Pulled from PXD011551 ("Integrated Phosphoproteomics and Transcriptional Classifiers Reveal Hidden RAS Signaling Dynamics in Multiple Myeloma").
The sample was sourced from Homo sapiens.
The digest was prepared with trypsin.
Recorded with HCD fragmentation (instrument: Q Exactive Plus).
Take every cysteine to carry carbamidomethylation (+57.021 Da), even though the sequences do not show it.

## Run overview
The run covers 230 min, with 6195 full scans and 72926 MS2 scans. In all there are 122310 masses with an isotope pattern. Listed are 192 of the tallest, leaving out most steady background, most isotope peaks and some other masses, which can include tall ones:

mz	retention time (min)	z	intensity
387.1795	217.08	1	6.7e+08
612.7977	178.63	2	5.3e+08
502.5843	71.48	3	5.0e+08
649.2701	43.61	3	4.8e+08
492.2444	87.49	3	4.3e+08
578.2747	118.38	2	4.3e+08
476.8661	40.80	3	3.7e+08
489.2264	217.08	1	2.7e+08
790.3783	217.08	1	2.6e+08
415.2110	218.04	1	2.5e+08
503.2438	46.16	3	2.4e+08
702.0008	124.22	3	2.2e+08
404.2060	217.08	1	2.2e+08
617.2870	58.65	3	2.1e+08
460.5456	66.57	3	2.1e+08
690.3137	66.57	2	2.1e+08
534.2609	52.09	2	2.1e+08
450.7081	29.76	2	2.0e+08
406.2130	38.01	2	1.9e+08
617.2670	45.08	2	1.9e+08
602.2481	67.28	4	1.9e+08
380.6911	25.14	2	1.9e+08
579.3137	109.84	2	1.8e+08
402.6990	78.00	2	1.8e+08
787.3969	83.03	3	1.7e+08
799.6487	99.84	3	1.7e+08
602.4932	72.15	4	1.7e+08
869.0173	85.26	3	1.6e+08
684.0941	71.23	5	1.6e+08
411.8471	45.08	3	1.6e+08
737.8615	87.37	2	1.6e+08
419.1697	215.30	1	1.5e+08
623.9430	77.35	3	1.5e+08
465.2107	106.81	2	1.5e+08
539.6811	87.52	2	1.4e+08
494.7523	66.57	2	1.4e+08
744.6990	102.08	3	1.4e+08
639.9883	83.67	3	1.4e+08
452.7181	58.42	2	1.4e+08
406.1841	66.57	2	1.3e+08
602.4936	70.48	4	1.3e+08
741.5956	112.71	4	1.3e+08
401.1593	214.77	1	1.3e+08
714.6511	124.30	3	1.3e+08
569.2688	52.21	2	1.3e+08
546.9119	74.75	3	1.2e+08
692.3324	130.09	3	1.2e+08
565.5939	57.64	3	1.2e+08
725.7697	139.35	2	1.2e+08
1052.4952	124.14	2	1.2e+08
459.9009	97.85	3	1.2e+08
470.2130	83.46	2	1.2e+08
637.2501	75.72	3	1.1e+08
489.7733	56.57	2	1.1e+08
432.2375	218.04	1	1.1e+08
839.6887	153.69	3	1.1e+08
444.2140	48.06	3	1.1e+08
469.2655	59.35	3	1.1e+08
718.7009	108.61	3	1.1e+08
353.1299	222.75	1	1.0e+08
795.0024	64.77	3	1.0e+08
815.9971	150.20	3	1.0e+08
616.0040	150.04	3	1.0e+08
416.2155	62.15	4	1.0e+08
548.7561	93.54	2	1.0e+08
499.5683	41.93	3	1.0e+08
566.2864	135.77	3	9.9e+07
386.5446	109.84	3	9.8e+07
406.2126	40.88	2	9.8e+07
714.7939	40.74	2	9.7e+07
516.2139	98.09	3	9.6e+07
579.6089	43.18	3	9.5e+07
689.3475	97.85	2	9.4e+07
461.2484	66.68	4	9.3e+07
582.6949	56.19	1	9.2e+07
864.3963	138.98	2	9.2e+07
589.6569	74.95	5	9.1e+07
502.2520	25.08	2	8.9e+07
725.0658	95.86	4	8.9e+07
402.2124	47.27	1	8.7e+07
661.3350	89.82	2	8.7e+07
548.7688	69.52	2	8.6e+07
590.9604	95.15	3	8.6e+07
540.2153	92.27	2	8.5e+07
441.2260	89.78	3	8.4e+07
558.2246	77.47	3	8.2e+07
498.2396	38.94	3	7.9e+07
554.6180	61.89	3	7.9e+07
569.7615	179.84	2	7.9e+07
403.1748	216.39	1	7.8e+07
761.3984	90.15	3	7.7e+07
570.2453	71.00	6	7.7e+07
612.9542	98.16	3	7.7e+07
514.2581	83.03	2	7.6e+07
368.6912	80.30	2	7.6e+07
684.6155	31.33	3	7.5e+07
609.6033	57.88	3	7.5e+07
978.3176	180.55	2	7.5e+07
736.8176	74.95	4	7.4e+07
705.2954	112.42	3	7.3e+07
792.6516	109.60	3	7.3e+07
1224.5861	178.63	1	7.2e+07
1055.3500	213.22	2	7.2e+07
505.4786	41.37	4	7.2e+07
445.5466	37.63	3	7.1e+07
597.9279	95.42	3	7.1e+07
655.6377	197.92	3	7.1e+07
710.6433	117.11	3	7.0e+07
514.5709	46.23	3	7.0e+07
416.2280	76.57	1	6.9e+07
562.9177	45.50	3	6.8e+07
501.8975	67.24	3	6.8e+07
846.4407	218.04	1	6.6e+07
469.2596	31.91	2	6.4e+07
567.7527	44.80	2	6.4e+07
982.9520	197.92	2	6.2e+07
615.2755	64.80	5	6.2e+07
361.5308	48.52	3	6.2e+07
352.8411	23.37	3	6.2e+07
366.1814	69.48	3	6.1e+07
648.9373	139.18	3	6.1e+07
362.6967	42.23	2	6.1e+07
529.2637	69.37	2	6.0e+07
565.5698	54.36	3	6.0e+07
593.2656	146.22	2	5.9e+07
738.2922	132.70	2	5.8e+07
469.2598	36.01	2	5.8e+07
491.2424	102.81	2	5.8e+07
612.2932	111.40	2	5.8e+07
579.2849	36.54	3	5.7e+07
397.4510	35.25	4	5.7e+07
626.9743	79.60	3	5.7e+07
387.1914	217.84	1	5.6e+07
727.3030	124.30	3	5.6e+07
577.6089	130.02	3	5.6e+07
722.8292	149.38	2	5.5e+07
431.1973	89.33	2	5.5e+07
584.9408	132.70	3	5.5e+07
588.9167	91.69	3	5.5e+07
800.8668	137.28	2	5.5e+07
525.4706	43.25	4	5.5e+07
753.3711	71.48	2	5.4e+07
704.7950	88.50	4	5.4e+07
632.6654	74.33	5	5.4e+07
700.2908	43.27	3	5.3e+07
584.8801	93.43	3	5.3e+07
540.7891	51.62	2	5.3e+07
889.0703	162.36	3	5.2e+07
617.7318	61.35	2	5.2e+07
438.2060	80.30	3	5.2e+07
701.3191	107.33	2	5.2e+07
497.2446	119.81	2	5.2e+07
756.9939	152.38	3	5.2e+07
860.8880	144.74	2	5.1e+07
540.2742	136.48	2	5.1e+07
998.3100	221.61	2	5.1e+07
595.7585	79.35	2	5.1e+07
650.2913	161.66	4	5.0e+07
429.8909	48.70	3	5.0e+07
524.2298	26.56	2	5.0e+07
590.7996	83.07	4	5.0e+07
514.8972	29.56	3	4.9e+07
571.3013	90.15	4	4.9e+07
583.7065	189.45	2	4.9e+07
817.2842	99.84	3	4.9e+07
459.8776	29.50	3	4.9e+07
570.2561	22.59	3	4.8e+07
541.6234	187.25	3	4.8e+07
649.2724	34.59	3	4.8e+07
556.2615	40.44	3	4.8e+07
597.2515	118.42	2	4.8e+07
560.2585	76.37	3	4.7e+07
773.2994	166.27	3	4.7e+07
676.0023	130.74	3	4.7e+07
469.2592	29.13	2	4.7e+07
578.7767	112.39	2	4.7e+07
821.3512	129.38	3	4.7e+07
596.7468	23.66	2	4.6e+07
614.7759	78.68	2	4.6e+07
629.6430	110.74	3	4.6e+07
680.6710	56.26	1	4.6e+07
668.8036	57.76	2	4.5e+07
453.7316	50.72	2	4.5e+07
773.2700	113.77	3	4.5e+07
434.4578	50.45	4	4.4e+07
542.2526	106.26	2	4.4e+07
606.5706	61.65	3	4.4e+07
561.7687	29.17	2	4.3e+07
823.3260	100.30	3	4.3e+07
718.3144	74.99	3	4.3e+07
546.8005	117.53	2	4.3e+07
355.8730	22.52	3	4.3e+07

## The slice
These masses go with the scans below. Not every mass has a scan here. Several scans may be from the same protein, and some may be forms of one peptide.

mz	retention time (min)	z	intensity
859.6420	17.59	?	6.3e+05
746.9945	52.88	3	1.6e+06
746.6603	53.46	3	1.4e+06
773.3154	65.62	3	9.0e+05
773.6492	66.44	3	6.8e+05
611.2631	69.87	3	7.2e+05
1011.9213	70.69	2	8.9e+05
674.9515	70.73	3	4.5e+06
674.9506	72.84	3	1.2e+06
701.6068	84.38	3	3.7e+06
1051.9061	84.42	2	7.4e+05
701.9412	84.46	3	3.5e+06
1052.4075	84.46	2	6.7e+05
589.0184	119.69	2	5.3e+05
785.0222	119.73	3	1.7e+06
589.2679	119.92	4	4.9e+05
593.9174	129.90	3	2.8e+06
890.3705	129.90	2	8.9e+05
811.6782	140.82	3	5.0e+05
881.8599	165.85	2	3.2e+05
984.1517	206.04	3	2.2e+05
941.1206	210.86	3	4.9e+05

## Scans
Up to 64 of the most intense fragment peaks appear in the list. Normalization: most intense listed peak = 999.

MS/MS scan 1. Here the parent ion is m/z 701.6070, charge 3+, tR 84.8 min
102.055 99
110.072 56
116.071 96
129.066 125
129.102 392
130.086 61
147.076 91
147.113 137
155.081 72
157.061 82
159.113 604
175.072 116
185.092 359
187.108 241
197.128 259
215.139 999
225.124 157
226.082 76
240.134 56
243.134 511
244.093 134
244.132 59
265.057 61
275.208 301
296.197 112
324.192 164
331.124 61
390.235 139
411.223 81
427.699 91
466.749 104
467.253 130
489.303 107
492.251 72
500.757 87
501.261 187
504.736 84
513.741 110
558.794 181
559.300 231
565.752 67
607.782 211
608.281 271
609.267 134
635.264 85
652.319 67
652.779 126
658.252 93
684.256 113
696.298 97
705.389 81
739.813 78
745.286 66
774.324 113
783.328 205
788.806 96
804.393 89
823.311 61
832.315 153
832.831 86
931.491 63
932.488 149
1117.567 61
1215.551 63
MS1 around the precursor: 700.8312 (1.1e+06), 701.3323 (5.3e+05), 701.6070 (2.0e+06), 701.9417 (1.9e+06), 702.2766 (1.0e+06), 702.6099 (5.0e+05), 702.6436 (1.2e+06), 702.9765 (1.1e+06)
Annotation:
147.113 → y1 +K
275.208 → y2 +K
390.235 → y3 +D
489.303 → y4 +V
243.134 → b2 +EL
129.102 → y1-H2O
130.086 → y1-NH3
187.108 → y3-NH3 2+
658.252 → y12-H3PO4 2+
745.286 → y14-H3PO4 2+
788.806 → y15-H3PO4 2+
832.315 → y16-H3PO4 2+
225.124 → b2-H2O
324.192 → b3-H2O
411.223 → b4-H2O
102.055 → a1
215.139 → a2
What it could be:
* ELVSSSSS[Phospho]GS[Phospho]DSDSEVDKK [less likely]
* ELVSSSSSGS[Phospho]DS[Phospho]DSEVDKK [less likely]
* ELVSSSSS[Phospho]GSDS[Phospho]DSEVDKK [less likely]
* ELVSSS[Phospho]S[Phospho]SGSDSDSEVDKK [less likely]
The site of the modification is ambiguous.
From: Activated RNA polymerase II transcriptional coactivator p15 (SUB1, P53999), if the peptide is right

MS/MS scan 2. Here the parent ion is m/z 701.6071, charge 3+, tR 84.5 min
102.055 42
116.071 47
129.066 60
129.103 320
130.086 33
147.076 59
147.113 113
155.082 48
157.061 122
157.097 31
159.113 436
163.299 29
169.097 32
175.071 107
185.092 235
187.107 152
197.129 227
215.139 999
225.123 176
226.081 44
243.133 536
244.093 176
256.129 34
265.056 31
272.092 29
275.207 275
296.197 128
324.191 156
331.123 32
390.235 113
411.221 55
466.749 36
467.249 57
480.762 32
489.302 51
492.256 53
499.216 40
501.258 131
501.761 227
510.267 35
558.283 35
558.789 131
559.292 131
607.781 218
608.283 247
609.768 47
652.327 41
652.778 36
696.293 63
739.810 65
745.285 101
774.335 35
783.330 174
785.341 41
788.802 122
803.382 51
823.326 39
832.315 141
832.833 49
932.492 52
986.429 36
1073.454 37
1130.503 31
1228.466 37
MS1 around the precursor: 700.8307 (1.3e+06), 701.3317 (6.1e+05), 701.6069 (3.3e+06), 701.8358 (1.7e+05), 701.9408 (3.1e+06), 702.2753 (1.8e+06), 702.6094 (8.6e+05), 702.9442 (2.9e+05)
Annotation:
147.113 → y1 +K
275.207 → y2 +K
390.235 → y3 +D
489.302 → y4 +V
785.341 → y6 +S[Phospho]E
243.133 → b2 +EL
129.103 → y1-H2O
130.086 → y1-NH3
187.107 → y3-NH3 2+
1228.466 → y11-H3PO4
745.285 → y14-H3PO4 2+
788.802 → y15-H3PO4 2+
832.315 → y16-H3PO4 2+
225.123 → b2-H2O
324.191 → b3-H2O
411.221 → b4-H2O
102.055 → a1
215.139 → a2
147.076 → internal-SS-CO
157.061 → internal-SS-H2O
175.071 → internal-SS
What it could be:
* ELVSSSSSGSDS[Phospho]DS[Phospho]EVDKK [less likely]
* ELVSSSSSGS[Phospho]DSDS[Phospho]EVDKK [less likely]
* ELVSSS[Phospho]SSGSDSDS[Phospho]EVDKK [less likely]
* ELVSSSS[Phospho]SGSDSDS[Phospho]EVDKK [less likely]
The site of the modification is ambiguous.
From: Activated RNA polymerase II transcriptional coactivator p15 (SUB1, P53999), if the peptide is right

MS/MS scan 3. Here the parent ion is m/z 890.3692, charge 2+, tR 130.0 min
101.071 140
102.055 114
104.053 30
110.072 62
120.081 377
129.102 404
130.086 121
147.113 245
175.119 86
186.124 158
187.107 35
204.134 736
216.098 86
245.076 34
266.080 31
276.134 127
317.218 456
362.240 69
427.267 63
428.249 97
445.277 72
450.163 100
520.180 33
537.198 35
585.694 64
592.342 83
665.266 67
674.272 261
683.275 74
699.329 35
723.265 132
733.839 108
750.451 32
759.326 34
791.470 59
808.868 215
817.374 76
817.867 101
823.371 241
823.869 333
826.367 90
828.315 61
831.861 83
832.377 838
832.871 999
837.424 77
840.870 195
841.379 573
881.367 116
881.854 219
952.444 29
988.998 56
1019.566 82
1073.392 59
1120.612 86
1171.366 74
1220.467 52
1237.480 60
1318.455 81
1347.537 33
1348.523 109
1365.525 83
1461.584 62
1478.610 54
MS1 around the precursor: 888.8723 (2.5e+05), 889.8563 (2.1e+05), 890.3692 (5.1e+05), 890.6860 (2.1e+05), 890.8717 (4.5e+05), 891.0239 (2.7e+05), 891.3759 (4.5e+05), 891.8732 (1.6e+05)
Annotation:
147.113 → y1 +K
204.134 → y2 +G
317.218 → y3 +I
445.277 → y4 +Q
592.342 → y5 +F
837.424 → y7 +NM
699.329 → y12 2+
216.098 → b2 +QS
129.102 → y1-H2O
130.086 → y1-NH3
186.124 → y2-H2O
187.107 → y2-NH3
427.267 → y4-H2O
428.249 → y4-NH3
733.839 → y13-H3PO4 2+
520.180 → b9-H2O 2+
1171.366 → b10-NH3
585.694 → b10-H2O 2+
1237.480 → b11-H3PO4
683.275 → b12-H3PO4 2+
723.265 → b12-H2O 2+
101.071 → a1
841.379 → prec-H3PO4 2+
881.367 → prec-H2O 2+
881.854 → prec-NH3 2+
276.134 → internal-FQ
104.053 → imm M
120.081 → imm F
What it could be:
* QSS[Phospho]SSRDDNMFQIGK [highly likely]
* QSSS[Phospho]SRDDNMFQIGK [less likely]
The site of the modification is ambiguous.
From: Activated RNA polymerase II transcriptional coactivator p15 (SUB1, P53999)

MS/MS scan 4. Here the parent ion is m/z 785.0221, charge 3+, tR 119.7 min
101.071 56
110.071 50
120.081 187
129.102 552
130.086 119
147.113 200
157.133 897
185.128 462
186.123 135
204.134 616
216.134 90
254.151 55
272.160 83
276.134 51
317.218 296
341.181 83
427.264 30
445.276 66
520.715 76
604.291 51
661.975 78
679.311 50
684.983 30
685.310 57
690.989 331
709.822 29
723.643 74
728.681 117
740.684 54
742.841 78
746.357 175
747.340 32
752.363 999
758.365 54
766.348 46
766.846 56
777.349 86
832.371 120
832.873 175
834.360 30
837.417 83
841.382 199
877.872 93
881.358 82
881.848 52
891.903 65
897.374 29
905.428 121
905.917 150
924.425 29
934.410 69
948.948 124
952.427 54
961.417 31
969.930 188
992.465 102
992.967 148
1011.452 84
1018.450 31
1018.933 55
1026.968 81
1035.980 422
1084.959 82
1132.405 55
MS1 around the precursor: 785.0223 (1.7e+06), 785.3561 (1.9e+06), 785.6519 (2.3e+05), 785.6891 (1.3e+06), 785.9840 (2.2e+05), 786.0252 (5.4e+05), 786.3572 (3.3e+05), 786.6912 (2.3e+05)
Compared with scan 3, the neutral mass is about 573.32 Da heavier. The peaks in common include that scan's y1, y2, y3 and y4.
Annotation:
147.113 → y1 +K
204.134 → y2 +G
317.218 → y3 +I
445.276 → y4 +Q
742.841 → y13 2+
1084.959 → y19 2+
723.643 → y19 3+
185.128 → b2 +AL
272.160 → b3 +S
881.358 → b16 2+
129.102 → y1-H2O
130.086 → y1-NH3
186.123 → y2-H2O
427.264 → y4-H2O
777.349 → y14-H3PO4 2+
841.382 → y15-H3PO4 2+
881.848 → y15-NH3 2+
905.428 → y16-H3PO4 2+
948.948 → y17-H3PO4 2+
992.465 → y18-H3PO4 2+
1035.980 → y19-H3PO4 2+
254.151 → b3-H2O
341.181 → b4-H2O
709.822 → b14-H3PO4 2+
766.846 → b15-H3PO4 2+
832.371 → b16-H3PO4 2+
969.930 → b18-H3PO4 2+
157.133 → a2
752.363 → prec-H3PO4 3+
216.134 → internal-SK
276.134 → internal-FQ
101.071 → imm Q
120.081 → imm F
832.873 → b16-H3PO4 2+ M+1
992.967 → y18-H3PO4 2+ M+1
What it could be:
* ALSSSKQS[Phospho]SSSRDDNMFQIGK [highly likely]
From: Activated RNA polymerase II transcriptional coactivator p15 (SUB1, P53999)

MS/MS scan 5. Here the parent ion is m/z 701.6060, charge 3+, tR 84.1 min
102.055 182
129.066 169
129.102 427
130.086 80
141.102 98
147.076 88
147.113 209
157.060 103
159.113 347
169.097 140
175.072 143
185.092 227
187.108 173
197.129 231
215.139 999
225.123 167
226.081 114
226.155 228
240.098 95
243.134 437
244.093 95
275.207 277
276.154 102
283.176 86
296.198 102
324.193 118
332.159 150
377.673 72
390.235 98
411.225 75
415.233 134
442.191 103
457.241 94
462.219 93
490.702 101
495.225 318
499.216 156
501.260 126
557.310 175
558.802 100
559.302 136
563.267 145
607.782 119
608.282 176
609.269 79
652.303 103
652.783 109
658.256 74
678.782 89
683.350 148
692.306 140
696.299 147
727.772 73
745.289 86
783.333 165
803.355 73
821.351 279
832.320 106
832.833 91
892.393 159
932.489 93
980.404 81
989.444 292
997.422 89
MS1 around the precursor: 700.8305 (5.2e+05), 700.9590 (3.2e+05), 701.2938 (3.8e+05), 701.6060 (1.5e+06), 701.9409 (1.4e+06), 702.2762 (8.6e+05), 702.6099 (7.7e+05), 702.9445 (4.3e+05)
Annotation:
147.113 → y1 +K
275.207 → y2 +K
390.235 → y3 +D
243.134 → b2 +EL
129.102 → y1-H2O
130.086 → y1-NH3
187.108 → y3-NH3 2+
658.256 → y12-H3PO4 2+
745.289 → y14-H3PO4 2+
832.320 → y16-H3PO4 2+
225.123 → b2-H2O
324.193 → b3-H2O
411.225 → b4-H2O
102.055 → a1
215.139 → a2
What it could be:
* ELVSSSSS[Phospho]GS[Phospho]DSDSEVDKK [less likely]
* ELVSSSSSGS[Phospho]DS[Phospho]DSEVDKK [less likely]
* ELVSSSSSGSDS[Phospho]DS[Phospho]EVDKK [less likely]
* ELVSSSSS[Phospho]GSDS[Phospho]DSEVDKK [less likely]
The site of the modification is ambiguous.
From: Activated RNA polymerase II transcriptional coactivator p15 (SUB1, P53999), if the peptide is right

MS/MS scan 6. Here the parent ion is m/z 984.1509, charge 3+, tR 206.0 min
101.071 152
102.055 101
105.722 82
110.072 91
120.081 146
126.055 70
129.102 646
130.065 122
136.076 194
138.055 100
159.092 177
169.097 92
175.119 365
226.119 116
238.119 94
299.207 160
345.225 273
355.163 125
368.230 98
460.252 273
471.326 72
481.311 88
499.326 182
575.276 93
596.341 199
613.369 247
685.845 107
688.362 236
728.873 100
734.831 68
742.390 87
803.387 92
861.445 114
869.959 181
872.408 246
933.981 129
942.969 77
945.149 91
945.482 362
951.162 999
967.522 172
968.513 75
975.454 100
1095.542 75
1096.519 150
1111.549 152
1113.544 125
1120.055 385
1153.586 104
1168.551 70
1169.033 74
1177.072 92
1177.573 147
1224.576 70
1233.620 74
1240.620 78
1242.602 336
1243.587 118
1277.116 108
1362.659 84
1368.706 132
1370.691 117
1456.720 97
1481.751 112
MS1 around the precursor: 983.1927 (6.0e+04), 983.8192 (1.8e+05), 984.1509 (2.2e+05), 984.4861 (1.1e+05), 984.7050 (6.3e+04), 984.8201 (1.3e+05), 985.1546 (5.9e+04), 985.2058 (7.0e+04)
Annotation:
175.119 → y1 +R
345.225 → y3 +AV
460.252 → y4 +D
575.276 → y5 +D
688.362 → y6 +I
803.387 → y7 +D
734.831 → y12 2+
1169.033 → y19 2+
299.207 → b3 +KGI
499.326 → b5 +SL
613.369 → b6 +N
967.522 → b9 +PEQ
1153.586 → b10 +W
1240.620 → b11 +S
1368.706 → b12 +Q
1481.751 → b13 +L
869.959 → b15 2+ +KE
933.981 → b16 2+ +Q
872.408 → y8-H3PO4
1113.544 → y10-H3PO4
1242.602 → y11-H3PO4
1370.691 → y12-H3PO4
685.845 → y12-H3PO4 2+
742.390 → y13-H3PO4 2+
942.969 → y16-H3PO4 2+
1120.055 → y19-H3PO4 2+
1177.072 → y20-H3PO4 2+
1233.620 → y21-H3PO4 2+
1277.116 → y22-H3PO4 2+
169.097 → b2-NH3
368.230 → b4-H2O
481.311 → b5-H2O
596.341 → b6-NH3
861.445 → b15-NH3 2+
471.326 → a5
951.162 → prec-H3PO4 3+
355.163 → internal-PEQ
101.071 → imm Q
102.055 → imm E
159.092 → imm W
1177.573 → y20-H3PO4 2+ M+1
What it could be:
* KGISLNPEQWSQLKEQIS[Phospho]DIDDAVR via the M+1 peak [almost certain]
From: Activated RNA polymerase II transcriptional coactivator p15 (SUB1, P53999)

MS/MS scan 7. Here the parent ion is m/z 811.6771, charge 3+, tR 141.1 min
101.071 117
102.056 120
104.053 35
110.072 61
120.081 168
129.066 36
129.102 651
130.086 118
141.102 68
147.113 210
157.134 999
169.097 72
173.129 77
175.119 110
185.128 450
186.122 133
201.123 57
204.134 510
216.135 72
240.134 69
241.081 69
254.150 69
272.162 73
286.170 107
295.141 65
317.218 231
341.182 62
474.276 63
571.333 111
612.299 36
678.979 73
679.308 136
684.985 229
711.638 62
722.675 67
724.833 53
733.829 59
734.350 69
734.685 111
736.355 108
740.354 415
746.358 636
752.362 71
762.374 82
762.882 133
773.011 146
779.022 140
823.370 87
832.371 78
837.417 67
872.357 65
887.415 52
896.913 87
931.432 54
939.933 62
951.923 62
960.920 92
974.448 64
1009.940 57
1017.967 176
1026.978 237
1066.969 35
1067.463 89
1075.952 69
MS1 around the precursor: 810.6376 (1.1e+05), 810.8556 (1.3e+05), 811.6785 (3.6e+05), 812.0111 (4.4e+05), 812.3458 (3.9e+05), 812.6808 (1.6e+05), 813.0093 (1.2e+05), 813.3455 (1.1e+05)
Annotation:
147.113 → y1 +K
204.134 → y2 +G
317.218 → y3 +I
837.417 → y7
1067.463 → y9 +DD
612.299 → y10 2+ +R
185.128 → b2 +AL
272.162 → b3 +S
129.102 → y1-H2O
130.086 → y1-NH3
186.122 → y2-H2O
733.829 → y13-H3PO4 2+
1075.952 → y19-H3PO4 2+
254.150 → b3-H2O
341.182 → b4-H2O
872.357 → b16-H3PO4 2+
157.134 → a2
779.022 → prec-H3PO4 3+
101.071 → imm Q
104.053 → imm M
120.081 → imm F
What it could be:
* ALSSSKQS[Phospho]S[Phospho]SSRDDNMFQIGK [less likely]
* ALSSSKQS[Phospho]SSS[Phospho]RDDNMFQIGK [less likely]
* ALSSSKQS[Phospho]SS[Phospho]SRDDNMFQIGK [less likely]
* ALSS[Phospho]SKQSS[Phospho]SSRDDNMFQIGK [less likely]
The site of the modification is ambiguous.
From: Activated RNA polymerase II transcriptional coactivator p15 (SUB1, P53999), if the peptide is right

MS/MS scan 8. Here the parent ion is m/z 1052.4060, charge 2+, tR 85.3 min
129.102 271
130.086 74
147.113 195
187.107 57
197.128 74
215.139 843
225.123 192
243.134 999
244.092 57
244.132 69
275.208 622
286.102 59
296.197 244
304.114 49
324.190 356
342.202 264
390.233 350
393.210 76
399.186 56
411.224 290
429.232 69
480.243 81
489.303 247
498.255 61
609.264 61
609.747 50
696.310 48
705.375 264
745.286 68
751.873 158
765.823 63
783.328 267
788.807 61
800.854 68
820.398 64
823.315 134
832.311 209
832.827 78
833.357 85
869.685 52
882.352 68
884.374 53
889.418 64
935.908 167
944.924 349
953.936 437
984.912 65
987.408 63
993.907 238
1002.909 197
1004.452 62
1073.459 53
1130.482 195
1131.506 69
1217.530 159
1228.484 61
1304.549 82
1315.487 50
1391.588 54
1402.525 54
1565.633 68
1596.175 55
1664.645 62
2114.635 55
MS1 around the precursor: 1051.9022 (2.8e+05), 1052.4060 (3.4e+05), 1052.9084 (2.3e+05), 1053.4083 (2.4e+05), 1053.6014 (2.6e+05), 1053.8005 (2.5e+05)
Annotation:
147.113 → y1 +K
275.208 → y2 +K
390.233 → y3 +D
489.303 → y4 +V
705.375 → y6 +SE
820.398 → y7 +D
987.408 → y8 +S[Phospho]
243.134 → b2 +EL
342.202 → b3 +V
429.232 → b4 +S
129.102 → y1-H2O
130.086 → y1-NH3
889.418 → y8-H3PO4
1004.452 → y9-H3PO4
1228.484 → y11-H3PO4
1315.487 → y12-H3PO4
1402.525 → y13-H3PO4
745.286 → y14-H3PO4 2+
788.807 → y15-H3PO4 2+
832.311 → y16-H3PO4 2+
225.123 → b2-H2O
324.190 → b3-H2O
411.224 → b4-H2O
498.255 → b5-H2O
215.139 → a2
1002.909 → prec-H3PO4 2+
187.107 → internal-VS
What it could be:
* ELVSSSSSGS[Phospho]DS[Phospho]DSEVDKK via the M+1 peak [about even]
* ELVSSSSS[Phospho]GSDS[Phospho]DSEVDKK via the M+1 peak [less likely]
* ELVSSSS[Phospho]SGSDS[Phospho]DSEVDKK via the M+1 peak [less likely]
The site of the modification is ambiguous.
From: Activated RNA polymerase II transcriptional coactivator p15 (SUB1, P53999)

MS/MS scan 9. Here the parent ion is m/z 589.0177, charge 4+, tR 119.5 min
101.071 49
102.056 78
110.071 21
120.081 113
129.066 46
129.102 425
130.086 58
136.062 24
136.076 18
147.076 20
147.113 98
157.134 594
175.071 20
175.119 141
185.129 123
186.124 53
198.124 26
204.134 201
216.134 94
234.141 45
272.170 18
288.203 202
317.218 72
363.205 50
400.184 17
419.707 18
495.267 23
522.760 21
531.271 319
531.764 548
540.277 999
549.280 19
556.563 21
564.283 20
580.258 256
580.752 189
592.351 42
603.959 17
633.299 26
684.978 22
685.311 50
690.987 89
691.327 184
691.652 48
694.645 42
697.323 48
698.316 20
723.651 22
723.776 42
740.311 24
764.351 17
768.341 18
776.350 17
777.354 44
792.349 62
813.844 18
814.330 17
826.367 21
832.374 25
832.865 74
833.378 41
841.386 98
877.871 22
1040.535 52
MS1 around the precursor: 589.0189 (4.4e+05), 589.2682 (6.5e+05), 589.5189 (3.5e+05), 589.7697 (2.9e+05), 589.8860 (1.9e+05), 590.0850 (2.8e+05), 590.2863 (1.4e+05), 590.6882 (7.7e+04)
Annotation:
147.113 → y1 +K
204.134 → y2 +G
317.218 → y3 +I
592.351 → y5 +FQ
694.645 → y18 3+
723.651 → y19 3+ +S
185.129 → b2 +AL
129.102 → y1-H2O
130.086 → y1-NH3
186.124 → y2-H2O
777.354 → y14-H3PO4 2+
841.386 → y15-H3PO4 2+
832.374 → b16-H3PO4 2+
157.134 → a2
101.071 → imm Q
120.081 → imm F
What it could be:
* ALSSSKQS[Phospho]SSSRDDNMFQIGK [less likely]
* ALSSSKQSS[Phospho]SSRDDNMFQIGK [less likely]
* ALSSSKQSSS[Phospho]SRDDNMFQIGK [less likely]
* ALSSSKQSSSS[Phospho]RDDNMFQIGK [less likely]
The site of the modification is ambiguous.
From: Activated RNA polymerase II transcriptional coactivator p15 (SUB1, P53999)

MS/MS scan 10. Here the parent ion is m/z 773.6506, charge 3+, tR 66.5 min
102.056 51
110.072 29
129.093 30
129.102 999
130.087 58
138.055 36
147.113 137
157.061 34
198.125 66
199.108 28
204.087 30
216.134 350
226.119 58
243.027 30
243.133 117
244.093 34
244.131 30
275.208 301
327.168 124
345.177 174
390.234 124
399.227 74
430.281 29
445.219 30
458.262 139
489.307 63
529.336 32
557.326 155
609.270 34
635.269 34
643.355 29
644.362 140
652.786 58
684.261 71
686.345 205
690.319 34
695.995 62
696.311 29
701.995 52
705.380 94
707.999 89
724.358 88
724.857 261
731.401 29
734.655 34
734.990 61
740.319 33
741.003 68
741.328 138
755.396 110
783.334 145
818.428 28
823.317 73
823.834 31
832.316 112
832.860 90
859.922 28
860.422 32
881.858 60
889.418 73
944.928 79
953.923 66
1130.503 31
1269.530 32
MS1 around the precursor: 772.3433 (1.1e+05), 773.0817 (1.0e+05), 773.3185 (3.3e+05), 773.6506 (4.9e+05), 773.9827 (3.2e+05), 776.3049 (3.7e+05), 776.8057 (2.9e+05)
Annotation:
147.113 → y1 +K
275.208 → y2 +K
390.234 → y3 +D
489.307 → y4 +V
705.380 → y6 +SE
216.134 → b2 +SK
345.177 → b3 +E
458.262 → b4 +L
557.326 → b5 +V
644.362 → b6 +S
731.401 → b7 +S
818.428 → b8 +S
129.102 → y1-H2O
130.087 → y1-NH3
889.418 → y8-H3PO4
445.219 → y8-H3PO4 2+
832.316 → y16-H3PO4 2+
881.858 → y17-H3PO4 2+
198.125 → b2-H2O
199.108 → b2-NH3
327.168 → b3-H2O
529.336 → a5
102.056 → imm E
What it could be:
* SKELVSSSSS[Phospho]GSDS[Phospho]DSEVDKK via the M+1 peak [less likely]
* SKELVSSSS[Phospho]SGSDS[Phospho]DSEVDKK via the M+1 peak [less likely]
* SKELVSSSSSGS[Phospho]DS[Phospho]DSEVDKK via the M+1 peak [less likely]
The site of the modification is ambiguous.
From: Activated RNA polymerase II transcriptional coactivator p15 (SUB1, P53999)

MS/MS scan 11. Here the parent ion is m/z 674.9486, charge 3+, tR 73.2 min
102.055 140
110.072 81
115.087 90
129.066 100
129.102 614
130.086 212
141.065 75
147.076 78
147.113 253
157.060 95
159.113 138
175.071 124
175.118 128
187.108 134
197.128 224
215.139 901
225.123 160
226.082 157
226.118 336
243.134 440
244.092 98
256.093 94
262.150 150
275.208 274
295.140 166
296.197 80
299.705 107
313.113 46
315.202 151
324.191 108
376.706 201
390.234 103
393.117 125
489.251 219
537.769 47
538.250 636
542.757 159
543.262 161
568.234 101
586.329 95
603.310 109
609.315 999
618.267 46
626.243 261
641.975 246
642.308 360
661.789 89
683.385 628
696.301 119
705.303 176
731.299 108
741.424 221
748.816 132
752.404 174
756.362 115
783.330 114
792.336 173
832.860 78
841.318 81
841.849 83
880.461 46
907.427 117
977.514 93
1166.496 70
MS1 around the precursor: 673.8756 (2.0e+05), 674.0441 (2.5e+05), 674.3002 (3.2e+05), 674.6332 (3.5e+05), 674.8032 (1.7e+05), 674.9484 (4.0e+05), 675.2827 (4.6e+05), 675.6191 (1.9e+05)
Annotation:
147.113 → y1 +K
275.208 → y2 +K
390.234 → y3 +D
907.427 → y8
1166.496 → y11 +GSD
841.318 → y16 2+
243.134 → b2 +EL
603.310 → b6
129.102 → y1-H2O
130.086 → y1-NH3
187.108 → y3-NH3 2+
618.267 → y12-H3PO4 2+
661.789 → y13-H3PO4 2+
705.303 → y14-H3PO4 2+
748.816 → y15-H3PO4 2+
792.336 → y16-H3PO4 2+
225.123 → b2-H2O
324.191 → b3-H2O
102.055 → a1
215.139 → a2
What it could be:
* ELVSSSSS[Phospho]GSDSDSEVDKK [about even]
* ELVSSSSSGS[Phospho]DSDSEVDKK [less likely]
* ELVSSSS[Phospho]SGSDSDSEVDKK [less likely]
The site of the modification is ambiguous.
From: Activated RNA polymerase II transcriptional coactivator p15 (SUB1, P53999)

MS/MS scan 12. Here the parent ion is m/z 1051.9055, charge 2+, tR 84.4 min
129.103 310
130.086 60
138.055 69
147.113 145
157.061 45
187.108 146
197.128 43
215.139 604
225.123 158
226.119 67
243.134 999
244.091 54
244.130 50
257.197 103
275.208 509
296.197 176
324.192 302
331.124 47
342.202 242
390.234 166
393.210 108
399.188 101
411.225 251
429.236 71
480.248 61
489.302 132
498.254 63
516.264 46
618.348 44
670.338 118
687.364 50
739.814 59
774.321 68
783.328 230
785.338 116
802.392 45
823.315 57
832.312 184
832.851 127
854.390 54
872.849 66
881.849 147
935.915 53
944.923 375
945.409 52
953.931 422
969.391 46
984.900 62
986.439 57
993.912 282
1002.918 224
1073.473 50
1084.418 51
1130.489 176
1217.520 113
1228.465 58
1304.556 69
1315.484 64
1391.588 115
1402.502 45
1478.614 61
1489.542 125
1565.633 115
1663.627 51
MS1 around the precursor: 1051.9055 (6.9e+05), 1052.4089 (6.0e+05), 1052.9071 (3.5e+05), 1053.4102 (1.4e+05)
Annotation:
147.113 → y1 +K
275.208 → y2 +K
390.234 → y3 +D
489.302 → y4 +V
618.348 → y5 +E
785.338 → y6 +S[Phospho]
243.134 → b2 +EL
342.202 → b3 +V
429.236 → b4 +S
516.264 → b5 +S
129.103 → y1-H2O
130.086 → y1-NH3
257.197 → y2-H2O
687.364 → y6-H3PO4
802.392 → y7-H3PO4
969.391 → y8-H3PO4
1084.418 → y9-H3PO4
1228.465 → y11-H3PO4
1663.627 → y16-H3PO4
832.312 → y16-H3PO4 2+
881.849 → y17-H3PO4 2+
225.123 → b2-H2O
324.192 → b3-H2O
411.225 → b4-H2O
498.254 → b5-H2O
215.139 → a2
1002.918 → prec-H3PO4 2+
187.108 → internal-VS
244.130 → internal-DK
What it could be:
* ELVSSSSSGSDS[Phospho]DS[Phospho]EVDKK [highly likely]
* ELVSSSSSGS[Phospho]DSDS[Phospho]EVDKK [less likely]
The site of the modification is ambiguous.
From: Activated RNA polymerase II transcriptional coactivator p15 (SUB1, P53999)

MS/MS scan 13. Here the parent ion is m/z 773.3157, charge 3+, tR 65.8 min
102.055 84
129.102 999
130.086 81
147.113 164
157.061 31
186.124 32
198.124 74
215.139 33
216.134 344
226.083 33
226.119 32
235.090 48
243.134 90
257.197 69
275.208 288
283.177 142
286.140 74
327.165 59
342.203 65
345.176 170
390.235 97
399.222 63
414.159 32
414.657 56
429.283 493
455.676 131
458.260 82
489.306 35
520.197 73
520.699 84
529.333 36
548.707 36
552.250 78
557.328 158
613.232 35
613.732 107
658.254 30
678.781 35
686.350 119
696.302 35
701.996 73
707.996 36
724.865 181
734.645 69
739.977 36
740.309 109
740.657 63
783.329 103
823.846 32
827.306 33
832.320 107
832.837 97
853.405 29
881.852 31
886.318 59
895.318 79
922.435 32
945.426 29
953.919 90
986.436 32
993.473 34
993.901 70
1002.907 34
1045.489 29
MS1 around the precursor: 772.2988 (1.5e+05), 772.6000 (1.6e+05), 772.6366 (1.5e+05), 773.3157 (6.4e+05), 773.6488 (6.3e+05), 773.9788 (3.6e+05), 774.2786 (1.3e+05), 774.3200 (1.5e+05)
Annotation:
147.113 → y1 +K
275.208 → y2 +K
390.235 → y3 +D
489.306 → y4 +V
216.134 → b2 +SK
345.176 → b3 +E
458.260 → b4 +L
557.328 → b5 +V
129.102 → y1-H2O
130.086 → y1-NH3
257.197 → y2-H2O
658.254 → y12-H3PO4 2+
832.320 → y16-H3PO4 2+
881.852 → y17-H3PO4 2+
198.124 → b2-H2O
327.165 → b3-H2O
529.333 → a5
740.657 → prec-H3PO4 3+
342.203 → internal-ELV
102.055 → imm E
What it could be:
* SKELVSSSSSGS[Phospho]DS[Phospho]DSEVDKK [less likely]
* SKELVSSSSS[Phospho]GSDS[Phospho]DSEVDKK [less likely]
* SKELVSSSSSGSDS[Phospho]DS[Phospho]EVDKK [less likely]
* SKELVSSSSSGS[Phospho]DSDS[Phospho]EVDKK [less likely]
The site of the modification is ambiguous.
From: Activated RNA polymerase II transcriptional coactivator p15 (SUB1, P53999), if the peptide is right

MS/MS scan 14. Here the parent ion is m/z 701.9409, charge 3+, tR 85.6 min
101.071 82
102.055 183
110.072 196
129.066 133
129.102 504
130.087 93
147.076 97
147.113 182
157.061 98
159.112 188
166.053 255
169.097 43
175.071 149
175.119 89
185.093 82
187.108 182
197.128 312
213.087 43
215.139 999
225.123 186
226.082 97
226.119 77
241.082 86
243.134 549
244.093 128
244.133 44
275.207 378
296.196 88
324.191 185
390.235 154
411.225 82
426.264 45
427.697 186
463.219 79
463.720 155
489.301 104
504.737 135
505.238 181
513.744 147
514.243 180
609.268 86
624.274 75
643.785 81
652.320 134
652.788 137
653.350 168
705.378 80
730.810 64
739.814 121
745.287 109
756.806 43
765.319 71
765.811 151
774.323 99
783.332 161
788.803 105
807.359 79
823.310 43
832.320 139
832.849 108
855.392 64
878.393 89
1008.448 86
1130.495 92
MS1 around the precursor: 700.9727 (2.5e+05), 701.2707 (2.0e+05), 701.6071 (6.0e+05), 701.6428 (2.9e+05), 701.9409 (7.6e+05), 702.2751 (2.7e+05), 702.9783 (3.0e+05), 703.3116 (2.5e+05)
Annotation:
147.113 → y1 +K
275.207 → y2 +K
390.235 → y3 +D
489.301 → y4 +V
705.378 → y6 +SE
243.134 → b2 +EL
129.102 → y1-H2O
130.087 → y1-NH3
187.108 → y3-NH3 2+
745.287 → y14-H3PO4 2+
788.803 → y15-H3PO4 2+
832.320 → y16-H3PO4 2+
225.123 → b2-H2O
324.191 → b3-H2O
411.225 → b4-H2O
102.055 → a1
215.139 → a2
What it could be:
* ELVSSS[Phospho]S[Phospho]SGSDSDSEVDKK via the M+1 peak [less likely]
* ELVSSSSSGS[Phospho]DS[Phospho]DSEVDKK via the M+1 peak [less likely]
* ELVSSS[Phospho]SS[Phospho]GSDSDSEVDKK via the M+1 peak [less likely]
* ELVSSSS[Phospho]S[Phospho]GSDSDSEVDKK via the M+1 peak [less likely]
The site of the modification is ambiguous.
From: Activated RNA polymerase II transcriptional coactivator p15 (SUB1, P53999), if the peptide is right

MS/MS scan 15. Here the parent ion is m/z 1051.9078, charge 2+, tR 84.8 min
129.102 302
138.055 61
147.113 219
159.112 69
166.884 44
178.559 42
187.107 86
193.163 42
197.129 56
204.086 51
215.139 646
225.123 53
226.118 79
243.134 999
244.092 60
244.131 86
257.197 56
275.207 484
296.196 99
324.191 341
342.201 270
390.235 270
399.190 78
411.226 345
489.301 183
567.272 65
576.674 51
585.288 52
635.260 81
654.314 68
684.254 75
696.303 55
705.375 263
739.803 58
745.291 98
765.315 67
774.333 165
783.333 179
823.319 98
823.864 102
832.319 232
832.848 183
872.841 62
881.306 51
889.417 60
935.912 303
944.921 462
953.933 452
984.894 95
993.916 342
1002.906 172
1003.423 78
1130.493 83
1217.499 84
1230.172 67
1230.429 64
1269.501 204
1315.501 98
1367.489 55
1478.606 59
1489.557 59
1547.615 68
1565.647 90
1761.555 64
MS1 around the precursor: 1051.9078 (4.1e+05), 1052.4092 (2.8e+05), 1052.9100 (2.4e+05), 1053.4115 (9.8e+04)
Annotation:
147.113 → y1 +K
275.207 → y2 +K
390.235 → y3 +D
489.301 → y4 +V
705.375 → y6 +SE
881.306 → y16 2+
243.134 → b2 +EL
342.201 → b3 +V
129.102 → y1-H2O
257.197 → y2-H2O
889.417 → y8-H3PO4
1315.501 → y12-H3PO4
1489.557 → y14-H3PO4
745.291 → y14-H3PO4 2+
832.319 → y16-H3PO4 2+
225.123 → b2-H2O
324.191 → b3-H2O
411.226 → b4-H2O
585.288 → b6-H2O
215.139 → a2
1002.906 → prec-H3PO4 2+
159.112 → internal-VS-CO
187.107 → internal-VS
What it could be:
* ELVSSSSSGS[Phospho]DS[Phospho]DSEVDKK [less likely]
* ELVSSSSS[Phospho]GSDS[Phospho]DSEVDKK [less likely]
* ELVSSSS[Phospho]SGSDS[Phospho]DSEVDKK [less likely]
* ELVSSS[Phospho]SSGSDS[Phospho]DSEVDKK [less likely]
The site of the modification is ambiguous.
From: Activated RNA polymerase II transcriptional coactivator p15 (SUB1, P53999)

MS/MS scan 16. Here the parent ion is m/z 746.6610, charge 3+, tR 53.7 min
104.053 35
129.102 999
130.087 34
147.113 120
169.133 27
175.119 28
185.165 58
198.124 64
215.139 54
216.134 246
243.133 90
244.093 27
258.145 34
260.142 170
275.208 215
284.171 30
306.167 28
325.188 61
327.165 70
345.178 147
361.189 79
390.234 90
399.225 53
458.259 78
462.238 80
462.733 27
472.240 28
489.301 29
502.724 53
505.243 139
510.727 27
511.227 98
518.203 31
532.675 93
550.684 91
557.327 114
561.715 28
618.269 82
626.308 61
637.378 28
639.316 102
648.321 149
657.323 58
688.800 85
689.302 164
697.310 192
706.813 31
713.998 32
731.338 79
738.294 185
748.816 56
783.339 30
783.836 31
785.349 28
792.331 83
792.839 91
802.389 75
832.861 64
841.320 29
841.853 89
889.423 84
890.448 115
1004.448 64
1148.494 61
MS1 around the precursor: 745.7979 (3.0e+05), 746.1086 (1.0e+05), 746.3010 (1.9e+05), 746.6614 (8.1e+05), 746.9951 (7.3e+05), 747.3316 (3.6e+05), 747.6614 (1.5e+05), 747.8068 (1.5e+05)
Relative to scan 12, this peptide measures about 135.16 Da heavier. The peaks in common include scan 12's y1, y2, y3, y4 and y6.
Annotation:
147.113 → y1 +K
275.208 → y2 +K
390.234 → y3 +D
489.301 → y4 +V
785.349 → y6 +S[Phospho]E
841.320 → y16 2+
216.134 → b2 +SK
345.178 → b3 +E
458.259 → b4 +L
557.327 → b5 +V
129.102 → y1-H2O
130.087 → y1-NH3
802.389 → y7-H3PO4
889.423 → y8-H3PO4
1004.448 → y9-H3PO4
502.724 → y9-H3PO4 2+
1148.494 → y11-H3PO4
618.269 → y12-H3PO4 2+
748.816 → y15-H3PO4 2+
792.331 → y16-H3PO4 2+
198.124 → b2-H2O
327.165 → b3-H2O
713.998 → prec-H3PO4 3+
472.240 → internal-EVDK
792.839 → y16-H3PO4 2+ M+1
What it could be:
* SKELVSSSSSGSDSDS[Phospho]EVDKK [highly likely]
* SKELVSSSSSGSDS[Phospho]DSEVDKK [less likely]
The site of the modification is ambiguous.
From: Activated RNA polymerase II transcriptional coactivator p15 (SUB1, P53999)

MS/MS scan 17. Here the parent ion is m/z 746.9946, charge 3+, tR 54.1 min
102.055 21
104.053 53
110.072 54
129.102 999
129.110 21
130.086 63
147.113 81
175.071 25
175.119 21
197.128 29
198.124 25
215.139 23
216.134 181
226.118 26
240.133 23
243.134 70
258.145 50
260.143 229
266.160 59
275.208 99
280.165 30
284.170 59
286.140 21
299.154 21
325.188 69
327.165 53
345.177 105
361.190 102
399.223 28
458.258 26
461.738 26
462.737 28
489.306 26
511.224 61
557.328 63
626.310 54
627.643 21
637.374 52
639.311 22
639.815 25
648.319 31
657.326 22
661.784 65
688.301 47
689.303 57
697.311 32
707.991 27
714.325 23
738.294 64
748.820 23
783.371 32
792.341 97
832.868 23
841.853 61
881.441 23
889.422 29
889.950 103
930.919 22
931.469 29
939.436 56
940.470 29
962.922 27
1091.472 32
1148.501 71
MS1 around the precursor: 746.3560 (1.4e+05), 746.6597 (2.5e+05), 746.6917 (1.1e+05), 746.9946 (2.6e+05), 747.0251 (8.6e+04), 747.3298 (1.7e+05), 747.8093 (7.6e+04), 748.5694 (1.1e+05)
Annotation:
147.113 → y1 +K
275.208 → y2 +K
489.306 → y4 +VD
216.134 → b2 +SK
345.177 → b3 +E
458.258 → b4 +L
557.328 → b5 +V
129.102 → y1-H2O
130.086 → y1-NH3
889.422 → y8-H3PO4
1148.501 → y11-H3PO4
661.784 → y13-H3PO4 2+
748.820 → y15-H3PO4 2+
792.341 → y16-H3PO4 2+
198.124 → b2-H2O
327.165 → b3-H2O
102.055 → imm E
What it could be:
* SKELVSSSSSGSDS[Phospho]DSEVDKK via the M+1 peak [about even]
* SKELVSSSSSGSDSDS[Phospho]EVDKK via the M+1 peak [less likely]
* SKELVSSSSSGS[Phospho]DSDSEVDKK via the M+1 peak [less likely]
The site of the modification is ambiguous.
From: Activated RNA polymerase II transcriptional coactivator p15 (SUB1, P53999)

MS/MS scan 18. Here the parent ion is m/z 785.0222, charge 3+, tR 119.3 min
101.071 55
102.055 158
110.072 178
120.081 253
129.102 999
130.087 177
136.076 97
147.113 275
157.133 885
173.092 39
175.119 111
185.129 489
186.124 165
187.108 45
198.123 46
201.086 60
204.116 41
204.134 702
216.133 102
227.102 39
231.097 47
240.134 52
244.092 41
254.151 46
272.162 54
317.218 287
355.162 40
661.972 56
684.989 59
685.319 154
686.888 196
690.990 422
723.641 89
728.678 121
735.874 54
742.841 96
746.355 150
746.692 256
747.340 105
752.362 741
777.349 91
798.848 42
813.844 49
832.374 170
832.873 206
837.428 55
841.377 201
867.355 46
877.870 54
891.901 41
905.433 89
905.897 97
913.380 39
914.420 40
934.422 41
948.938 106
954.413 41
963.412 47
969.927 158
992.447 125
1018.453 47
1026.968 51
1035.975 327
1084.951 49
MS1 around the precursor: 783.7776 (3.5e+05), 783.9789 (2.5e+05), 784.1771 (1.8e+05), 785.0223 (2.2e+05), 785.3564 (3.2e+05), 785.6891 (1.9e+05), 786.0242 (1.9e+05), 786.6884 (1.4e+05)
The same precursor as scan 4 and at about the same time. Recurring here: that scan's b2, b3, y1, y2, y3 and y13 2+.
Annotation:
147.113 → y1 +K
204.134 → y2 +G
317.218 → y3 +I
837.428 → y7
742.841 → y13 2+
954.413 → y16 2+ +KQS[Phospho]
185.129 → b2 +AL
272.162 → b3 +S
129.102 → y1-H2O
130.087 → y1-NH3
186.124 → y2-H2O
187.108 → y2-NH3
777.349 → y14-H3PO4 2+
841.377 → y15-H3PO4 2+
905.433 → y16-H3PO4 2+
948.938 → y17-H3PO4 2+
1035.975 → y19-H3PO4 2+
254.151 → b3-H2O
832.374 → b16-H3PO4 2+
905.897 → b17-H3PO4 2+
969.927 → b18-H3PO4 2+
157.133 → a2
752.362 → prec-H3PO4 3+
198.123 → internal-SK-H2O
216.133 → internal-SK
101.071 → imm Q
120.081 → imm F
832.873 → b16-H3PO4 2+ M+1
What it could be:
* ALSSSKQS[Phospho]SSSRDDNMFQIGK [more likely than not]
* ALSSSKQSS[Phospho]SSRDDNMFQIGK [less likely]
* ALSSSKQSSSS[Phospho]RDDNMFQIGK [less likely]
The site of the modification is ambiguous.
From: Activated RNA polymerase II transcriptional coactivator p15 (SUB1, P53999)

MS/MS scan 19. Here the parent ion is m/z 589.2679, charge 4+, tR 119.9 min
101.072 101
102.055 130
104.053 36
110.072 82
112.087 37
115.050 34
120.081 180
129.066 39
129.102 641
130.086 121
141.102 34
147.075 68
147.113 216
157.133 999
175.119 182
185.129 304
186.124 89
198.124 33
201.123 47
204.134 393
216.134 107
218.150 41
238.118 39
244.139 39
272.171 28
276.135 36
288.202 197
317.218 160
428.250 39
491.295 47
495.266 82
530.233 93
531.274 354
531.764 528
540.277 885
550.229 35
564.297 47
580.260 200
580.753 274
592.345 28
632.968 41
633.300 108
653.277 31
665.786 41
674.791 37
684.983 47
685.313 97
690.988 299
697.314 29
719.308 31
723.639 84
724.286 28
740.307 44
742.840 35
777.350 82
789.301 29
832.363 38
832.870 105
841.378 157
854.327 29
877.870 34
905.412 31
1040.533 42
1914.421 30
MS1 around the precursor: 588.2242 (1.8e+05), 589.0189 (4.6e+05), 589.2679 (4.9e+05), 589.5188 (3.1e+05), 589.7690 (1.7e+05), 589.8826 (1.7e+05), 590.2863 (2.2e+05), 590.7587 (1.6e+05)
Annotation:
147.113 → y1 +K
204.134 → y2 +G
317.218 → y3 +I
592.345 → y5 +FQ
742.840 → y13 2+
723.639 → y19 3+
185.129 → b2 +AL
129.102 → y1-H2O
130.086 → y1-NH3
186.124 → y2-H2O
428.250 → y4-NH3
777.350 → y14-H3PO4 2+
841.378 → y15-H3PO4 2+
832.363 → b16-H3PO4 2+
157.133 → a2
101.072 → imm Q
104.053 → imm M
112.087 → imm R-NH3
120.081 → imm F
832.870 → b16-H3PO4 2+ M+1
What it could be:
* ALSSSKQS[Phospho]SSSRDDNMFQIGK via the M+1 peak [more likely than not]
* ALSSSKQSS[Phospho]SSRDDNMFQIGK via the M+1 peak [less likely]
* ALSSSKQSSS[Phospho]SRDDNMFQIGK via the M+1 peak [less likely]
The site of the modification is ambiguous.
From: Activated RNA polymerase II transcriptional coactivator p15 (SUB1, P53999), if the peptide is right

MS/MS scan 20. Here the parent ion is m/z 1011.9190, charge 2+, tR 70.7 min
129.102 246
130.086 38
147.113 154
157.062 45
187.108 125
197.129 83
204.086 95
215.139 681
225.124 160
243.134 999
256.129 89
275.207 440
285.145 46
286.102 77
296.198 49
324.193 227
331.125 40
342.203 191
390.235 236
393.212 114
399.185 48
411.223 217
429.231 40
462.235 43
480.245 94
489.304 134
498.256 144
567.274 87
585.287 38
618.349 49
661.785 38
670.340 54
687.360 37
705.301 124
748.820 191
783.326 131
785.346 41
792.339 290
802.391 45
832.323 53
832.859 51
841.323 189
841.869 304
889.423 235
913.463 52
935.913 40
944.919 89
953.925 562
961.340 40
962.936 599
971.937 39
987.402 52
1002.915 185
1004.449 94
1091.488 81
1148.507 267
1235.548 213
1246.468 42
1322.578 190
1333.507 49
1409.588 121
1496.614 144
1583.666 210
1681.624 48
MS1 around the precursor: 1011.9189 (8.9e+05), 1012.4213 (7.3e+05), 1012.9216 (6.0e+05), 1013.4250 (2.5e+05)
Against scan 12, the neutral mass is about 79.97 Da lighter. Shared peaks include that scan's b3, b4, y1, y2, y3, y4, y5 and y6.
Annotation:
147.113 → y1 +K
275.207 → y2 +K
390.235 → y3 +D
489.304 → y4 +V
618.349 → y5 +E
785.346 → y6 +S[Phospho]
987.402 → y8 +SD
1246.468 → y11 +GSD
1333.507 → y12 +S
1681.624 → y16
841.323 → y16 2+
243.134 → b2 +EL
342.203 → b3 +V
429.231 → b4 +S
129.102 → y1-H2O
130.086 → y1-NH3
687.360 → y6-H3PO4
802.391 → y7-H3PO4
889.423 → y8-H3PO4
1004.449 → y9-H3PO4
1091.488 → y10-H3PO4
1148.507 → y11-H3PO4
1235.548 → y12-H3PO4
1322.578 → y13-H3PO4
661.785 → y13-H3PO4 2+
1409.588 → y14-H3PO4
705.301 → y14-H3PO4 2+
1496.614 → y15-H3PO4
748.820 → y15-H3PO4 2+
1583.666 → y16-H3PO4
792.339 → y16-H3PO4 2+
832.323 → y16-H2O 2+
841.869 → y17-H3PO4 2+
225.124 → b2-H2O
324.193 → b3-H2O
411.223 → b4-H2O
498.256 → b5-H2O
585.287 → b6-H2O
215.139 → a2
962.936 → prec-H3PO4 2+
1002.915 → prec-H2O 2+
187.108 → internal-VS
What it could be:
* ELVSSSSSGSDSDS[Phospho]EVDKK [highly likely]
From: Activated RNA polymerase II transcriptional coactivator p15 (SUB1, P53999)

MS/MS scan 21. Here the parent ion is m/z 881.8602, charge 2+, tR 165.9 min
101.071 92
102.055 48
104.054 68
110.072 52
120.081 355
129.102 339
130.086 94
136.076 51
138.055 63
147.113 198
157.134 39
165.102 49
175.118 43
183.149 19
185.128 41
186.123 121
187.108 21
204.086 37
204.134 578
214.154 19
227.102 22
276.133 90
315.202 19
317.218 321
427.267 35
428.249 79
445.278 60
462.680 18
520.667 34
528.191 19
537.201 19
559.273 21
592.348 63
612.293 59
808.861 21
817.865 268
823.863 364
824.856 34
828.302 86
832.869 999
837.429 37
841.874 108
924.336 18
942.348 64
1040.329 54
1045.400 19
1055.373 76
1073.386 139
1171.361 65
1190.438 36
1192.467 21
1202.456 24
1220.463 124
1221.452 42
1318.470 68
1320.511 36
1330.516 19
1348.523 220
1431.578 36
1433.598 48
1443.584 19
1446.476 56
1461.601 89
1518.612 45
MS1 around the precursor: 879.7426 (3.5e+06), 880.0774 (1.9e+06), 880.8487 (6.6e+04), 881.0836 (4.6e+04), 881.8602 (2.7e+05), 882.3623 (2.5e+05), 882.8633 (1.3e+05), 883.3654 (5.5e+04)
Annotation:
147.113 → y1 +K
204.134 → y2 +G
317.218 → y3 +I
445.278 → y4 +Q
592.348 → y5 +F
837.429 → y7 +NM
612.293 → y10 2+ +RDD
1040.329 → b9
520.667 → b9 2+
1171.361 → b10 +M
1446.476 → b12 +FQ
129.102 → y1-H2O
130.086 → y1-NH3
186.123 → y2-H2O
187.108 → y2-NH3
427.267 → y4-H2O
428.249 → y4-NH3
828.302 → b8-H3PO4
942.348 → b9-H3PO4
1073.386 → b10-H3PO4
537.201 → b10-H3PO4 2+
1220.463 → b11-H3PO4
1348.523 → b12-H3PO4
1461.601 → b13-H3PO4
1518.612 → b14-H3PO4
832.869 → prec-H3PO4 2+
276.133 → internal-FQ
101.071 → imm Q
104.054 → imm M
120.081 → imm F
What it could be:
* [Gln->pyro-Glu]-QS[Phospho]SSSRDDNMFQIGK [less likely]
* [Gln->pyro-Glu]-QSSS[Phospho]SRDDNMFQIGK [less likely]
* [Gln->pyro-Glu]-QSSSS[Phospho]RDDNMFQIGK [less likely]
* [Gln->pyro-Glu]-QSS[Phospho]SSRDDNMFQIGK [less likely]
The site of the modification is ambiguous.
From: Activated RNA polymerase II transcriptional coactivator p15 (SUB1, P53999)

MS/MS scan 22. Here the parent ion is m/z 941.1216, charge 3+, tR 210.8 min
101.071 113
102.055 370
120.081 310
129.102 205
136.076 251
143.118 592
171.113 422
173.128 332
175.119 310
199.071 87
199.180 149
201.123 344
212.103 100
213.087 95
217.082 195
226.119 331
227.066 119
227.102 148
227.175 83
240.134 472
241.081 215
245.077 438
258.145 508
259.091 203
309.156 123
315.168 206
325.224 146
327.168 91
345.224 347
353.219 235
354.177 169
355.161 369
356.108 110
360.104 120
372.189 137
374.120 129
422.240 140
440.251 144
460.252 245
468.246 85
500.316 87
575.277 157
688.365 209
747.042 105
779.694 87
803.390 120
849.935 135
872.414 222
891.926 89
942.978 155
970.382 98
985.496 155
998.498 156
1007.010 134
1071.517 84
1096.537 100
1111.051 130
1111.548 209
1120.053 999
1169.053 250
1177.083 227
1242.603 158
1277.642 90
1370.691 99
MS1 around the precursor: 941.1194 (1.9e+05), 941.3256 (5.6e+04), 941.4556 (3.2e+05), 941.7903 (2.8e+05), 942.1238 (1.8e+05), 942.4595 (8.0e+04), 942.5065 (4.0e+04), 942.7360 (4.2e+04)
Annotation:
175.119 → y1 +R
345.224 → y3 +AV
460.252 → y4 +D
575.277 → y5 +D
688.365 → y6 +I
803.390 → y7 +D
970.382 → y8 +S[Phospho]
171.113 → b2 +GI
258.145 → b3 +S
872.414 → y8-H3PO4
985.496 → y9-H3PO4
1242.603 → y11-H3PO4
1370.691 → y12-H3PO4
849.935 → y15-H3PO4 2+
942.978 → y16-H3PO4 2+
1007.010 → y17-H3PO4 2+
1071.517 → y18-H3PO4 2+
1120.053 → y19-H3PO4 2+
1177.083 → y20-H3PO4 2+
240.134 → b3-H2O
353.219 → b4-H2O
468.246 → b5-NH3
143.118 → a2
173.128 → internal-IS-CO
201.123 → internal-IS
212.103 → internal-NP
227.102 → internal-PE
315.168 → internal-SLN
355.161 → internal-PEQ
101.071 → imm Q
102.055 → imm E
What it could be:
* GISLNPEQWSQLKEQIS[Phospho]DIDDAVR [almost certain]
From: Activated RNA polymerase II transcriptional coactivator p15 (SUB1, P53999)

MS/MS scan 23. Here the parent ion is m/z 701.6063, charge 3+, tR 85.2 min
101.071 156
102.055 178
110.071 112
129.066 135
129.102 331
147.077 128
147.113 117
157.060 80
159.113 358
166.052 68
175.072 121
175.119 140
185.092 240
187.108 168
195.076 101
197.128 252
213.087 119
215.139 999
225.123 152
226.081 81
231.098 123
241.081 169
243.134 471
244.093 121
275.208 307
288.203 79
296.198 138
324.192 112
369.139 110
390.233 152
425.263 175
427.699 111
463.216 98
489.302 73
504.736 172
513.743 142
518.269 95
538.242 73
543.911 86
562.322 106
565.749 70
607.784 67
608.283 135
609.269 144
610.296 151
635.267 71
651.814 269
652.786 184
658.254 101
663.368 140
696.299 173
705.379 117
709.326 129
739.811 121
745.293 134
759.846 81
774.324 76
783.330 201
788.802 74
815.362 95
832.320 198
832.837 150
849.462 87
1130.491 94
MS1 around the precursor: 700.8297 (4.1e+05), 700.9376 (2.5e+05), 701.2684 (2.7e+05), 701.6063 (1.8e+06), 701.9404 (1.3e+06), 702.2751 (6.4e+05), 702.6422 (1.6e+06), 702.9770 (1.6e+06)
Annotation:
147.113 → y1 +K
275.208 → y2 +K
390.233 → y3 +D
489.302 → y4 +V
705.379 → y6 +SE
243.134 → b2 +EL
129.102 → y1-H2O
187.108 → y3-NH3 2+
658.254 → y12-H3PO4 2+
745.293 → y14-H3PO4 2+
788.802 → y15-H3PO4 2+
832.320 → y16-H3PO4 2+
225.123 → b2-H2O
324.192 → b3-H2O
102.055 → a1
215.139 → a2
What it could be:
* ELVSSSSS[Phospho]GS[Phospho]DSDSEVDKK [less likely]
* ELVSSSSSGS[Phospho]DS[Phospho]DSEVDKK [less likely]
* ELVSSSSS[Phospho]GSDS[Phospho]DSEVDKK [less likely]
The site of the modification is ambiguous.
From: Activated RNA polymerase II transcriptional coactivator p15 (SUB1, P53999), if the peptide is right

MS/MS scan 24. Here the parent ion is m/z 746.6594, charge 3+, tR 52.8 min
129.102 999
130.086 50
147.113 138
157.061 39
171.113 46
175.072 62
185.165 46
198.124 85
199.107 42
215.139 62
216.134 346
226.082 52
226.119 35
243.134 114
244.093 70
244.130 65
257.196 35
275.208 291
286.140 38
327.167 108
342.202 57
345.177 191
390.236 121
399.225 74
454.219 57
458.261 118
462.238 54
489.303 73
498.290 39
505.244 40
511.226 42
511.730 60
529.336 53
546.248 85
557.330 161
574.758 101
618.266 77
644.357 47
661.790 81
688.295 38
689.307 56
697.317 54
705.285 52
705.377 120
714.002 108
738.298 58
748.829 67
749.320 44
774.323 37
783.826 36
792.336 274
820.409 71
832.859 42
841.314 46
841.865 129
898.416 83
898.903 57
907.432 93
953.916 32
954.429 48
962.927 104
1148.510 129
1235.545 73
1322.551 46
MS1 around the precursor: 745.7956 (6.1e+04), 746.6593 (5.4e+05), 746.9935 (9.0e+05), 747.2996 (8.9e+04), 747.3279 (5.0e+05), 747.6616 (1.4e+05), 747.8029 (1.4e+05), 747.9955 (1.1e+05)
The same precursor as scan 16. A modification may sit on another residue here, which would move the fragments between the two sites. The peaks in common include scan 16's b2, b3, b4, b5, y1, y2, y3 and y4.
Annotation:
147.113 → y1 +K
275.208 → y2 +K
390.236 → y3 +D
489.303 → y4 +V
705.377 → y6 +SE
820.409 → y7 +D
907.432 → y8 +S
454.219 → y8 2+
511.730 → y9 2+ +D
216.134 → b2 +SK
345.177 → b3 +E
458.261 → b4 +L
557.330 → b5 +V
644.357 → b6 +S
129.102 → y1-H2O
130.086 → y1-NH3
257.196 → y2-H2O
546.248 → y10-H3PO4 2+
1148.510 → y11-H3PO4
574.758 → y11-H3PO4 2+
1235.545 → y12-H3PO4
618.266 → y12-H3PO4 2+
661.790 → y13-H3PO4 2+
748.829 → y15-H3PO4 2+
792.336 → y16-H3PO4 2+
841.865 → y17-H3PO4 2+
898.416 → y18-H3PO4 2+
962.927 → y19-H3PO4 2+
198.124 → b2-H2O
199.107 → b2-NH3
327.167 → b3-H2O
529.336 → a5
714.002 → prec-H3PO4 3+
157.061 → internal-SS-H2O
175.072 → internal-SS
215.139 → internal-EL-CO
243.134 → internal-EL
244.130 → internal-DK
342.202 → internal-ELV
What it could be:
* SKELVSSSSSGS[Phospho]DSDSEVDKK [highly likely]
From: Activated RNA polymerase II transcriptional coactivator p15 (SUB1, P53999)

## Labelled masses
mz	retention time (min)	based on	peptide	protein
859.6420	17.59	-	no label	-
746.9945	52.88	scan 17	SKELVSSSSSGSDS[Phospho]DSEVDKK via the M+1 peak (site uncertain)	SUB1
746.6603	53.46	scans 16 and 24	SKELVSSSSSGS[Phospho]DSDSEVDKK	SUB1
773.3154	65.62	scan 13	SKELVSSSSSGS[Phospho]DS[Phospho]DSEVDKK (only a guess)	SUB1, if the peptide is right
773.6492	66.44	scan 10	SKELVSSSSS[Phospho]GSDS[Phospho]DSEVDKK via the M+1 peak (site uncertain)	SUB1
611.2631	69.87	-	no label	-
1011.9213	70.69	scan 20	ELVSSSSSGSDSDS[Phospho]EVDKK	SUB1
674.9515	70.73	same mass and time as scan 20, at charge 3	ELVSSSSSGSDSDS[Phospho]EVDKK	SUB1
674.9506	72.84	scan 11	ELVSSSSS[Phospho]GSDSDSEVDKK (site uncertain)	SUB1
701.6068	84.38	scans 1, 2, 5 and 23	ELVSSSSS[Phospho]GS[Phospho]DSDSEVDKK (only a guess)	SUB1, if the peptide is right
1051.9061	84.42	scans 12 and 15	ELVSSSSSGSDS[Phospho]DS[Phospho]EVDKK (site uncertain)	SUB1
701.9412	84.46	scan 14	ELVSSS[Phospho]S[Phospho]SGSDSDSEVDKK via the M+1 peak (only a guess)	SUB1, if the peptide is right
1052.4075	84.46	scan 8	ELVSSSSSGS[Phospho]DS[Phospho]DSEVDKK via the M+1 peak (site uncertain)	SUB1
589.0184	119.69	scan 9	ALSSSKQS[Phospho]SSSRDDNMFQIGK (site uncertain)	SUB1
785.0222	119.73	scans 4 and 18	ALSSSKQS[Phospho]SSSRDDNMFQIGK	SUB1
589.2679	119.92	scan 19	ALSSSKQS[Phospho]SSSRDDNMFQIGK via the M+1 peak (uncertain)	SUB1, if the peptide is right
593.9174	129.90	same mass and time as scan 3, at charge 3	QSS[Phospho]SSRDDNMFQIGK (site uncertain)	SUB1
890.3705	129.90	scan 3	QSS[Phospho]SSRDDNMFQIGK (site uncertain)	SUB1
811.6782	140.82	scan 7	ALSSSKQS[Phospho]S[Phospho]SSRDDNMFQIGK (only a guess)	SUB1, if the peptide is right
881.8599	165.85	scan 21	[Gln->pyro-Glu]-QS[Phospho]SSSRDDNMFQIGK (site uncertain)	SUB1
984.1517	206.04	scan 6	KGISLNPEQWSQLKEQIS[Phospho]DIDDAVR via the M+1 peak	SUB1
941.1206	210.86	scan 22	GISLNPEQWSQLKEQIS[Phospho]DIDDAVR	SUB1

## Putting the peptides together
- Scans 3, 4, 6, 8, 9, 10, 11, 12, 15, 16, 17, 18, 20, 21, 22 and 24: 6 peptides of Activated RNA polymerase II transcriptional coactivator p15 (SUB1, P53999). These scans cover residues 4-24, 48-68 and 101-125 of its 127 residues. Scans 1, 2, 5, 7, 13, 14, 19 and 23 may belong here too.